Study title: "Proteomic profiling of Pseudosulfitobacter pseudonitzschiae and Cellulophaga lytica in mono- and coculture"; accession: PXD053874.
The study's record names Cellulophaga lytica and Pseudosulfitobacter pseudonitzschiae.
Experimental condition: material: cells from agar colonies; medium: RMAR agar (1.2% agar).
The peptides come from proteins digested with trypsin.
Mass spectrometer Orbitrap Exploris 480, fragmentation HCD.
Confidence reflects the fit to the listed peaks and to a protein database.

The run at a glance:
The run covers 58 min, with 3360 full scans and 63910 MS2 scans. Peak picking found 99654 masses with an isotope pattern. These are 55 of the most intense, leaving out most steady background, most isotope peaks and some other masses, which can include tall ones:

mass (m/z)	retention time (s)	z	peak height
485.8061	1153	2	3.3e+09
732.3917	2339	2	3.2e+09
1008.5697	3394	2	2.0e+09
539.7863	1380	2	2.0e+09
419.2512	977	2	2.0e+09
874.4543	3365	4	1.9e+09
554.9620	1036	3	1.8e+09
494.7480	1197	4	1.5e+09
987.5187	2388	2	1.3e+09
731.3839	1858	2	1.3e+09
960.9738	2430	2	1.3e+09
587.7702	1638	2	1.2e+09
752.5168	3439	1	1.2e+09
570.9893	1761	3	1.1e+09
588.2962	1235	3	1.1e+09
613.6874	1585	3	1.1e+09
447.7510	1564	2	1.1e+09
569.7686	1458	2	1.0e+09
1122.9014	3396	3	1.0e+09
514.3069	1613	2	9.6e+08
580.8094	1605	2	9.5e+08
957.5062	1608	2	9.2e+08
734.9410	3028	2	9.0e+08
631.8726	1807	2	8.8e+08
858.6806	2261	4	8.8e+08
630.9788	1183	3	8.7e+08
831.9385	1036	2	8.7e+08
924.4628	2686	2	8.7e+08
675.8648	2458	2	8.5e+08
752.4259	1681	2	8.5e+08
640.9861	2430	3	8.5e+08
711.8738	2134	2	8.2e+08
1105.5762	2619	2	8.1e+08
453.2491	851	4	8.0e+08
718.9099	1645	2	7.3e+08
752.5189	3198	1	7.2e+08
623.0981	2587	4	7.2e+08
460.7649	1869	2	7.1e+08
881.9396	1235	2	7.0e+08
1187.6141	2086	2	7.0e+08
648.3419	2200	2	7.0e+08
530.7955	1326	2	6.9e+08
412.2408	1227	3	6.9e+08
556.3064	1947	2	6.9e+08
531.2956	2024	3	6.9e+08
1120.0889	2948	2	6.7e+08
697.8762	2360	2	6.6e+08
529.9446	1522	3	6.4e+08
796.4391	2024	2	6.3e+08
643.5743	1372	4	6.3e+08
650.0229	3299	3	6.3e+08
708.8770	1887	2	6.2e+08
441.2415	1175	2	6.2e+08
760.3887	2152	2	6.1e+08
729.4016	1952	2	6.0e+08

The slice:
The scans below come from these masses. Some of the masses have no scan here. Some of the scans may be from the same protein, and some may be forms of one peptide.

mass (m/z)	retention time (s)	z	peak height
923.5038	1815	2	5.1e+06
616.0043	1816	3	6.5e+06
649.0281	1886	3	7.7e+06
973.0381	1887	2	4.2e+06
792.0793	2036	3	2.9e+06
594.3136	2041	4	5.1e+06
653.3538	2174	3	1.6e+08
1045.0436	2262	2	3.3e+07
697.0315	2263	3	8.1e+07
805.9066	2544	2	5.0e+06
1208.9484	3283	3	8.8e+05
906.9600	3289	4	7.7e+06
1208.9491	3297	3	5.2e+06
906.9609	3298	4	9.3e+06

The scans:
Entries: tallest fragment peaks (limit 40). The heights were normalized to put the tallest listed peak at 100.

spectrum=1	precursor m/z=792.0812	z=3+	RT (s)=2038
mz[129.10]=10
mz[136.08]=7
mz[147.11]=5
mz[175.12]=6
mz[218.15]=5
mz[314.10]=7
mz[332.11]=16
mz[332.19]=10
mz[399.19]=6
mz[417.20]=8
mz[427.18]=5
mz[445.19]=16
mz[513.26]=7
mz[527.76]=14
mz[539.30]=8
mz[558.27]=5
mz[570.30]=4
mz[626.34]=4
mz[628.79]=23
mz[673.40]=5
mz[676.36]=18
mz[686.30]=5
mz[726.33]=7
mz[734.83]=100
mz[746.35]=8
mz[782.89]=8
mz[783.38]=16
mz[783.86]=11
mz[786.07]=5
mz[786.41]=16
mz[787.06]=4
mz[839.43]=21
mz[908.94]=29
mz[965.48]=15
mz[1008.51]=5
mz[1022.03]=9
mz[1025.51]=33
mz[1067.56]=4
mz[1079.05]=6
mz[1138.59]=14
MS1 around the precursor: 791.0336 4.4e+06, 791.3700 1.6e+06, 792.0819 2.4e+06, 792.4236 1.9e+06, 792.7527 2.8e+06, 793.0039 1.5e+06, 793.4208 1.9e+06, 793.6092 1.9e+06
Best hit: ERMNVRDNEVFTPIDLINAK
Confidence in the match: fairly confident
Could also be: -
From: DNA-directed RNA polymerase subunit beta (rpoB, F0RA30)
Explained peaks:
y_1-H2O: 129.10
y_1: 147.11
y_2: 218.15
y_3: 332.19
b_3: 417.20
b_12++: 746.35
precursor-H2O+++: 786.07
b_6: 786.41
b_15++: 908.94
b_16++: 965.48
b_17++: 1022.03
b_18++: 1079.05

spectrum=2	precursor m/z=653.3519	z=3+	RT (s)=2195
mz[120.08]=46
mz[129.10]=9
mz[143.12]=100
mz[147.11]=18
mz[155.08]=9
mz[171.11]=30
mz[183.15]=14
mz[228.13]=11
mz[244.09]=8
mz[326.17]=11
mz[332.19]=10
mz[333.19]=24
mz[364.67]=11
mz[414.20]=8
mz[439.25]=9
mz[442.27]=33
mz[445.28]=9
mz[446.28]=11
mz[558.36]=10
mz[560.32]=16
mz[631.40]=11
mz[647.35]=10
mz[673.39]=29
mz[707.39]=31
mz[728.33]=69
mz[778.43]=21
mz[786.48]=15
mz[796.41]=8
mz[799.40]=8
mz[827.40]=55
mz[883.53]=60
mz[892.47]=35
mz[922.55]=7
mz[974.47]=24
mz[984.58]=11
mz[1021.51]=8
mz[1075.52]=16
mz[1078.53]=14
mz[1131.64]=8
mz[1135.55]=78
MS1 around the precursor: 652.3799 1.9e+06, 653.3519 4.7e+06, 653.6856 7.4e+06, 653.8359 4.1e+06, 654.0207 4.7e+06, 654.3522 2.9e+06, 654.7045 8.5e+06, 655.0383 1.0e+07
Best hit: NVRDNEVFTPIDLINAK
Confidence in the match: confident
Could also be: -
From: DNA-directed RNA polymerase subunit beta (rpoB, F0RA30)
Explained peaks:
imm(F): 120.08
y_1-H2O: 129.10
y_1: 147.11
internal-IN: 228.13
internal-NE: 244.09
internal-PID: 326.17
y_3: 332.19
b_6++: 364.67
b_7++: 414.20
internal-PIDL: 439.25
y_8++: 442.27
y_4: 445.28
y_5: 558.36
precursor-H2O+++: 647.35
y_6: 673.39
b_6: 728.33
b_7: 827.40
y_8: 883.53
b_8: 974.47
y_9: 984.58
b_9: 1075.52
y_10: 1131.64

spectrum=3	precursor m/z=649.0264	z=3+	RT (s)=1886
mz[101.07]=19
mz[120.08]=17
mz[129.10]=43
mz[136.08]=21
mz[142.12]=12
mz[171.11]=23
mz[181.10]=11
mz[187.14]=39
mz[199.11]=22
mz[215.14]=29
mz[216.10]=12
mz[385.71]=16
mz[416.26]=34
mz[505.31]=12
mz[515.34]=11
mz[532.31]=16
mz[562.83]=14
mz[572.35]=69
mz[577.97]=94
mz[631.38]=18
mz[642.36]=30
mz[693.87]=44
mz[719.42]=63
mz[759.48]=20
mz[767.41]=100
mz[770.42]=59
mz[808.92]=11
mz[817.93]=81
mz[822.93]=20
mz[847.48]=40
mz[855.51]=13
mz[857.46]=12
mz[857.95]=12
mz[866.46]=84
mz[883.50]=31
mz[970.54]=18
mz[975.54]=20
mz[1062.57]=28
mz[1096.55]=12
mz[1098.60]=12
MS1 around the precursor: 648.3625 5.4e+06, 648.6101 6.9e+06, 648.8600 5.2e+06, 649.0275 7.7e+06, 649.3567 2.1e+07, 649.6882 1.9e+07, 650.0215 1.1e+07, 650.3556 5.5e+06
Best hit: VRTVGEQLSQQFGVGLAR
Confidence in the match: confident
Could also be: -
From: DNA-directed RNA polymerase subunit beta (rpoB, F0RA30)
Explained peaks:
imm(Q): 101.07
b_2-NH3++: 120.08
internal-GL: 171.11
internal-SQ: 216.10
b_7++: 385.71
y_4: 416.26
y_5: 515.34
y_6: 572.35
b_6: 642.36
y_7: 719.42
b_7: 770.42
y_8: 847.48
a_8: 855.51
b_8: 883.50
b_9: 970.54
y_9: 975.54
y_10: 1062.57
b_10: 1098.60

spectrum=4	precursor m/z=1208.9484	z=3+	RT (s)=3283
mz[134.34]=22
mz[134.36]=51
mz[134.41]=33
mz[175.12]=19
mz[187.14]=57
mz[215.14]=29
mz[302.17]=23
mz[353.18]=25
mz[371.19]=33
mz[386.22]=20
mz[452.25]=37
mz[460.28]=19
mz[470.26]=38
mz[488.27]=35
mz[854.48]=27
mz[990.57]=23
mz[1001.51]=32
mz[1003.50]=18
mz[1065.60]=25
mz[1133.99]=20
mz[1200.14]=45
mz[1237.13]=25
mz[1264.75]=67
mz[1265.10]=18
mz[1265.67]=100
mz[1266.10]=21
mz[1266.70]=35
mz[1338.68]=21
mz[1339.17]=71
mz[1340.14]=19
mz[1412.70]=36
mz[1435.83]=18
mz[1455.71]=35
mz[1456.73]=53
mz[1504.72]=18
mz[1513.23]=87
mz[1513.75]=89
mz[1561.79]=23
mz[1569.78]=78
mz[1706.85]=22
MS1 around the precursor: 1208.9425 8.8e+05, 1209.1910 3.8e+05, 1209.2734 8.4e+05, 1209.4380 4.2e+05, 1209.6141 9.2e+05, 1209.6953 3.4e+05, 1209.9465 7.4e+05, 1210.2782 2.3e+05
Best hit: TLSSVINSFFGTNQLSQFMDQTNPLAEITHKR
Confidence in the match: tentative
Could also be: -
From: DNA-directed RNA polymerase subunit beta (rpoB, F0RA30), if the peptide is right
Explained peaks:
y_1: 175.12
a_2: 187.14
b_2: 215.14
b_3: 302.17
b_4-H2O: 371.19
a_5: 460.28
b_5-H2O: 470.26
b_5: 488.27
y_7: 854.48
y_23++: 1338.68
y_25++: 1455.71

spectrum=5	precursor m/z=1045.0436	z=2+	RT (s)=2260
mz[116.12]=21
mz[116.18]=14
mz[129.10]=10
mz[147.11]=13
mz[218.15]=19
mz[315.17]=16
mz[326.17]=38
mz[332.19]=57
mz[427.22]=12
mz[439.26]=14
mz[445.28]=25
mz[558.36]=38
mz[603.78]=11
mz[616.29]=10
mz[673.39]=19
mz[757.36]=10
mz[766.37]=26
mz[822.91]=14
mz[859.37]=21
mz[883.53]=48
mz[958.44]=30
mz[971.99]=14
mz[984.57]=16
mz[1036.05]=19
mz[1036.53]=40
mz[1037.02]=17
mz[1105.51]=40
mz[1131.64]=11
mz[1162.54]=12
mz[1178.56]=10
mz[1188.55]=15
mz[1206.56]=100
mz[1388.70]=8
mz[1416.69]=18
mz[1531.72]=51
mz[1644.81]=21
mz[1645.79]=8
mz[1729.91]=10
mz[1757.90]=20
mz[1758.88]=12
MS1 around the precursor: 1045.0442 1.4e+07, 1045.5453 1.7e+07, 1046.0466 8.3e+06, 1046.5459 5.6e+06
Against scan 2, this peptide measures about 131.04 Da heavier. The peaks in common include that scan's y_1, y_3, y_4, y_5, y_6, y_8, y_9 and y_10. Moved by the same mass: that scan's b_6 to 859.37 (b_7 here), b_7 to 958.44 (b_8 here), b_8 to 1105.51 (b_9 here), b_9 to 1206.56 (b_10 here).
Best hit: MNVRDNEVFTPIDLINAK
Confidence in the match: confident
Could also be: -
From: DNA-directed RNA polymerase subunit beta (rpoB, F0RA30)
Explained peaks:
y_1-H2O: 129.10
y_1: 147.11
y_2: 218.15
y_3-NH3: 315.17
internal-PID: 326.17
y_3: 332.19
internal-TPID: 427.22
internal-PIDL: 439.26
y_4: 445.28
y_5: 558.36
b_10++: 603.78
b_5: 616.29
y_6: 673.39
b_13-H2O++: 757.36
b_13++: 766.37
b_14++: 822.91
b_7: 859.37
y_8: 883.53
b_8: 958.44
b_17++: 971.99
y_9: 984.57
precursor-NH3++: 1036.53
b_9: 1105.51
y_10: 1131.64
a_10: 1178.56
b_10-H2O: 1188.55
b_10: 1206.56
a_12: 1388.70
b_12: 1416.69
b_13: 1531.72
b_14: 1644.81
b_15: 1757.90

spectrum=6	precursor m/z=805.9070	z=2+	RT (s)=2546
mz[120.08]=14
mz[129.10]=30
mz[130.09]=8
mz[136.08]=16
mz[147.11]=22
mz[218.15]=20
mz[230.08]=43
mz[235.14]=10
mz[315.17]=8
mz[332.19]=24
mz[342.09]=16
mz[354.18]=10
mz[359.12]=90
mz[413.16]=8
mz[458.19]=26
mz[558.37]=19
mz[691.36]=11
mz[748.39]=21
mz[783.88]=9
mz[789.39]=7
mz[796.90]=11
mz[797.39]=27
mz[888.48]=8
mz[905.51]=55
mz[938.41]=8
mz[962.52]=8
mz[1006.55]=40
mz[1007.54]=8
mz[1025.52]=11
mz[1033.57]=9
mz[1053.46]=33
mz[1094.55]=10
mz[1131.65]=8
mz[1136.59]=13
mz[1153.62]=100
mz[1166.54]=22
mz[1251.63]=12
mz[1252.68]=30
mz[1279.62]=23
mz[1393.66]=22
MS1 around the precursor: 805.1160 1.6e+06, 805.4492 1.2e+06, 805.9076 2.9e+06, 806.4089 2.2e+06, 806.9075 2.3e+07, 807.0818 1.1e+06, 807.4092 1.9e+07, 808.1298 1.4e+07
Relative to scan 2, this peptide measures about 347.23 Da lighter. Shared peaks include that scan's y_1, y_3 and y_5.
Best hit: DNEVFTPIDLINAK with a sodium ion in place of a proton (+21.982 Da); the site is not settled
Confidence in the match: fairly confident
Could also be: -
From: DNA-directed RNA polymerase subunit beta (rpoB, F0RA30)
Explained peaks:
imm(F): 120.08
y_1-H2O: 129.10
y_1-NH3: 130.09
y_1: 147.11
y_2: 218.15
b_2: 230.08
y_3-NH3: 315.17
y_3: 332.19
b_3-NH3: 342.09
b_3: 359.12
b_4: 458.19
y_5: 558.37
y_12++: 691.36
y_13++: 748.39
precursor-H2O++: 796.90
precursor-NH3++: 797.39
y_8-NH3: 888.48
y_8: 905.51
y_9: 1006.55
b_9: 1053.46
y_10-NH3: 1136.59
y_10: 1153.62
b_10: 1166.54
a_11: 1251.63
y_11: 1252.68
b_11: 1279.62
b_12: 1393.66

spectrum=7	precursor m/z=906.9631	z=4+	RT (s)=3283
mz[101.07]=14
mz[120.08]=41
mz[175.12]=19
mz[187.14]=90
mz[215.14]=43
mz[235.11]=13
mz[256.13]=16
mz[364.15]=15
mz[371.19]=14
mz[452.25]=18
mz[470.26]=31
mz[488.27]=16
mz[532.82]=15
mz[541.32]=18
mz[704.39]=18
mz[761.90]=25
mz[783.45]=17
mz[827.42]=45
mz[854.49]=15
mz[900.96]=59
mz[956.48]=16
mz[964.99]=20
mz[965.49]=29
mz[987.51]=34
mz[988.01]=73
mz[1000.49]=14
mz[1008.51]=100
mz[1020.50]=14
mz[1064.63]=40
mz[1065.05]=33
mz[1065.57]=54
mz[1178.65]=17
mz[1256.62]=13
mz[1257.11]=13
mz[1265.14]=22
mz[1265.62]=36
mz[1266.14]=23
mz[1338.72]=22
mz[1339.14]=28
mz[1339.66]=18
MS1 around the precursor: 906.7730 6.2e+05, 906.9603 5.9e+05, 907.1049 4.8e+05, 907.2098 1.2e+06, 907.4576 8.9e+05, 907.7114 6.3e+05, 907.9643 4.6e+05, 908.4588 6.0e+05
Best hit: TLSSVINSFFGTNQLSQFMDQTNPLAEITHKR
Confidence in the match: confident
Could also be: -
From: DNA-directed RNA polymerase subunit beta (rpoB, F0RA30)
Explained peaks:
imm(Q): 101.07
imm(F): 120.08
y_1: 175.12
a_2: 187.14
b_2: 215.14
internal-SF: 235.11
b_4-H2O: 371.19
b_5-H2O: 470.26
b_5: 488.27
y_9++: 532.82
y_4: 541.32
y_12++: 704.39
y_13++: 761.90
y_6: 783.45
y_14++: 827.42
y_7: 854.49
y_15++: 900.96
y_16-NH3++: 956.48
y_16++: 964.99
y_16++ iso1: 965.49
y_17++: 1008.51
y_9: 1064.63
y_18++: 1065.05
y_22-NH3++: 1256.62
y_22++: 1265.14

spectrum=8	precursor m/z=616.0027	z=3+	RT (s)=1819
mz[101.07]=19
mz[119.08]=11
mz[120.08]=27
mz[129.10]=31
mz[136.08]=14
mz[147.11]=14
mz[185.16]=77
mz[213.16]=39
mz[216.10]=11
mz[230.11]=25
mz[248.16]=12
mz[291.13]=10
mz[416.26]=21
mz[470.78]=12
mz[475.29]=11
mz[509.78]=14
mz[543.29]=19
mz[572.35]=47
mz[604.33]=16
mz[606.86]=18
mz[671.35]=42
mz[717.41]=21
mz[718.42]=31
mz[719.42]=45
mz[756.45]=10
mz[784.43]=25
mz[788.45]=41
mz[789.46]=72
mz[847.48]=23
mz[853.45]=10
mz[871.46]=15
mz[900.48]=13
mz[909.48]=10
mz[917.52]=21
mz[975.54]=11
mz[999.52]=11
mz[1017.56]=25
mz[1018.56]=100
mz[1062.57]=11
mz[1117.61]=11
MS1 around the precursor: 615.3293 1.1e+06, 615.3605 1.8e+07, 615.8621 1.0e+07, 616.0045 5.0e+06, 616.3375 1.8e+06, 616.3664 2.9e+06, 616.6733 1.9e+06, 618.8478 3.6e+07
Against scan 3, this peptide measures about 99.07 Da lighter. Shared peaks include scan 3's y_4, y_6, y_7, y_8, y_9 and y_10. Shifted by that mass: that scan's b_6 to 543.29 (b_5 here), b_7 to 671.35 (b_6 here), b_8 to 784.43 (b_7 here), b_9 to 871.46 (b_8 here), b_10 to 999.52 (b_9 here).
Best hit: RTVGEQLSQQFGVGLAR
Confidence in the match: confident
Could also be: -
From: DNA-directed RNA polymerase subunit beta (rpoB, F0RA30)
Explained peaks:
imm(Q): 101.07
imm(F): 120.08
y_4: 416.26
b_5: 543.29
y_6: 572.35
b_6: 671.35
y_7: 719.42
b_7: 784.43
y_8: 847.48
b_8-H2O: 853.45
b_8: 871.46
y_9: 975.54
b_9: 999.52
y_10: 1062.57

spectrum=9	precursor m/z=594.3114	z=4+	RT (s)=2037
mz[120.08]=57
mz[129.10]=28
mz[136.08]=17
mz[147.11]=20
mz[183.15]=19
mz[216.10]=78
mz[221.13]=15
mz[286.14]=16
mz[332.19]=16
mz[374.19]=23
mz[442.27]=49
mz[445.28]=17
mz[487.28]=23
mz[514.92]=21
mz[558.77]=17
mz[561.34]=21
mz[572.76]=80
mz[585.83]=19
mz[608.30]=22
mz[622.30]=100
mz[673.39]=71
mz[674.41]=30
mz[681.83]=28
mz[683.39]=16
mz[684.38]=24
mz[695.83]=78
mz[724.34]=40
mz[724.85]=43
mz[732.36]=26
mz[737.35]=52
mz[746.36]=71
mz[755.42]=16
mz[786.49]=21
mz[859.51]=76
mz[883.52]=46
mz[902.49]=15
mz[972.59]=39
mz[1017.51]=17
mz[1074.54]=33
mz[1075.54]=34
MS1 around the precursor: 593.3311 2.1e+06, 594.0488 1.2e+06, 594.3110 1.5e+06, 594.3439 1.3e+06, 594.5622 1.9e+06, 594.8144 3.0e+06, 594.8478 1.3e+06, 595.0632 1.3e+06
The same neutral mass as scan 1, at another charge and at about the same time. Recurring here: scan 1's b_12++, y_1 and y_3.
Best hit: ERMNVRDNEVFTPIDLINAK
Confidence in the match: fairly confident
Could also be: -
From: DNA-directed RNA polymerase subunit beta (rpoB, F0RA30)
Explained peaks:
imm(F): 120.08
y_1-H2O: 129.10
y_1: 147.11
y_3: 332.19
y_8++: 442.27
y_4: 445.28
b_9++: 572.76
b_10++: 622.30
y_6: 673.39
b_11++: 695.83
b_12-H2O++: 737.35
b_12++: 746.36
y_8: 883.52

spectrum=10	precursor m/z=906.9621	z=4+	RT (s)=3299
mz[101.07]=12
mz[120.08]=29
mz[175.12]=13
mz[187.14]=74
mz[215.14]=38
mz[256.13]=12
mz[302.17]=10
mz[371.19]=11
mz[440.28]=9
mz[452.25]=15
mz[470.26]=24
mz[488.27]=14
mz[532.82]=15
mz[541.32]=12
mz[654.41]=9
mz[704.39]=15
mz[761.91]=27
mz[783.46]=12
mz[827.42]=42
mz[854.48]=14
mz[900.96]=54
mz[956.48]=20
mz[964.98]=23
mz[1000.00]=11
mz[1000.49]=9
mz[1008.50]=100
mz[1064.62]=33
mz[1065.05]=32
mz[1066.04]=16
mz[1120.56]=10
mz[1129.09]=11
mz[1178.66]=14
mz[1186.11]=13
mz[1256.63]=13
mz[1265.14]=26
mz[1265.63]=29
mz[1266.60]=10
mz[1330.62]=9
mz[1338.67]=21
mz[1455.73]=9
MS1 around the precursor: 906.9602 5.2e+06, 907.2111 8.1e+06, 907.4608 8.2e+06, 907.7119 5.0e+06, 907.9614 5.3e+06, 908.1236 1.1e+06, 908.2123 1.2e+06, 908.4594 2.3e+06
The same precursor as scan 7 and at about the same time. Shared peaks include scan 7's y_12++, y_13++, y_14++, y_15++, y_16++, y_17++, y_18++ and y_22++.
Best hit: TLSSVINSFFGTNQLSQFMDQTNPLAEITHKR
Confidence in the match: confident
Could also be: -
From: DNA-directed RNA polymerase subunit beta (rpoB, F0RA30)
Explained peaks:
imm(Q): 101.07
imm(F): 120.08
y_1: 175.12
a_2: 187.14
b_2: 215.14
b_3: 302.17
b_4-H2O: 371.19
y_3: 440.28
b_5-H2O: 470.26
b_5: 488.27
y_9++: 532.82
y_4: 541.32
y_5: 654.41
y_12++: 704.39
y_13++: 761.91
y_6: 783.46
y_14++: 827.42
y_7: 854.48
y_15++: 900.96
y_16-NH3++: 956.48
y_16++: 964.98
y_17-NH3++: 1000.00
y_17++: 1008.50
y_9: 1064.62
y_18++: 1065.05
y_19-NH3++: 1120.56
y_19++: 1129.09
y_10: 1178.66
y_20++: 1186.11
y_22-NH3++: 1256.63
y_22++: 1265.14
y_23++: 1338.67
y_25++: 1455.73

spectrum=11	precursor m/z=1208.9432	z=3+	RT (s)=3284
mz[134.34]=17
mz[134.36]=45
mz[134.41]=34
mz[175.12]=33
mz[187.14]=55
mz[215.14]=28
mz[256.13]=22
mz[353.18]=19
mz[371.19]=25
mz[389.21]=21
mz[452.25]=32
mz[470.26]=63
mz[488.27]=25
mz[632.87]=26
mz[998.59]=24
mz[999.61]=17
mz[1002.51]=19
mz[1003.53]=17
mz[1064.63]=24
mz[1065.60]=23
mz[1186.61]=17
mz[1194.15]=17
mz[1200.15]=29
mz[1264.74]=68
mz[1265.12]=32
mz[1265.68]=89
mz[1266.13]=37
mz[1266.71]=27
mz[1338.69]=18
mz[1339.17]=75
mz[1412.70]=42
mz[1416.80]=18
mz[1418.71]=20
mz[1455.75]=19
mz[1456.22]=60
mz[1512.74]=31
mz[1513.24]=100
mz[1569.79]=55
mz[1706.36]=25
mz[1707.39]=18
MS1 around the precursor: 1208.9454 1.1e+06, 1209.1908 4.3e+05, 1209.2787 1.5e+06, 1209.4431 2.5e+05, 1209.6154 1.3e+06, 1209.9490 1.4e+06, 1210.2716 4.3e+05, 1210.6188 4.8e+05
The same neutral mass as scan 10, in a different charge state and at about the same time. The peaks in common include that scan's b_2, b_5, y_1, y_9 and y_22++.
Best hit: TLSSVINSFFGTNQLSQFMDQTNPLAEITHKR
Confidence in the match: tentative
Could also be: -
From: DNA-directed RNA polymerase subunit beta (rpoB, F0RA30), if the peptide is right
Explained peaks:
y_1: 175.12
a_2: 187.14
b_2: 215.14
b_4-H2O: 371.19
b_4: 389.21
b_5-H2O: 470.26
b_5: 488.27
y_9: 1064.63
y_22++: 1265.12
y_26++: 1512.74
y_26++ iso1: 1513.24

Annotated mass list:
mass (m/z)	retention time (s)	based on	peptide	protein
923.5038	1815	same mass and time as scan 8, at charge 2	RTVGEQLSQQFGVGLAR	rpoB
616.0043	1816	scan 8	RTVGEQLSQQFGVGLAR	rpoB
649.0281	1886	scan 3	VRTVGEQLSQQFGVGLAR	rpoB
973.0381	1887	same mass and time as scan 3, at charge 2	VRTVGEQLSQQFGVGLAR	rpoB
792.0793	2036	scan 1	ERMNVRDNEVFTPIDLINAK	rpoB
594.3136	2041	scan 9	ERMNVRDNEVFTPIDLINAK	rpoB
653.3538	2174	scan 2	NVRDNEVFTPIDLINAK	rpoB
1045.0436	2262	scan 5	MNVRDNEVFTPIDLINAK	rpoB
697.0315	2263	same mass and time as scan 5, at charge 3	MNVRDNEVFTPIDLINAK	rpoB
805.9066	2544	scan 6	DNEVFTPIDLINAK with a sodium ion in place of a proton (+21.982 Da) (unlocalised)	rpoB
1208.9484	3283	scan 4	TLSSVINSFFGTNQLSQFMDQTNPLAEITHKR (uncertain)	rpoB, if the peptide is right
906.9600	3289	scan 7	TLSSVINSFFGTNQLSQFMDQTNPLAEITHKR	rpoB
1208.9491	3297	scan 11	TLSSVINSFFGTNQLSQFMDQTNPLAEITHKR (uncertain)	rpoB, if the peptide is right
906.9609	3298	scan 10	TLSSVINSFFGTNQLSQFMDQTNPLAEITHKR	rpoB

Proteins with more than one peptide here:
- Scans 1, 2, 3, 5, 6, 7, 8, 9 and 10: 7 peptides of DNA-directed RNA polymerase subunit beta (rpoB, F0RA30). These scans cover residues 413-430 and 437-488 of its 1269 residues. Scans 4 and 11 may belong here too.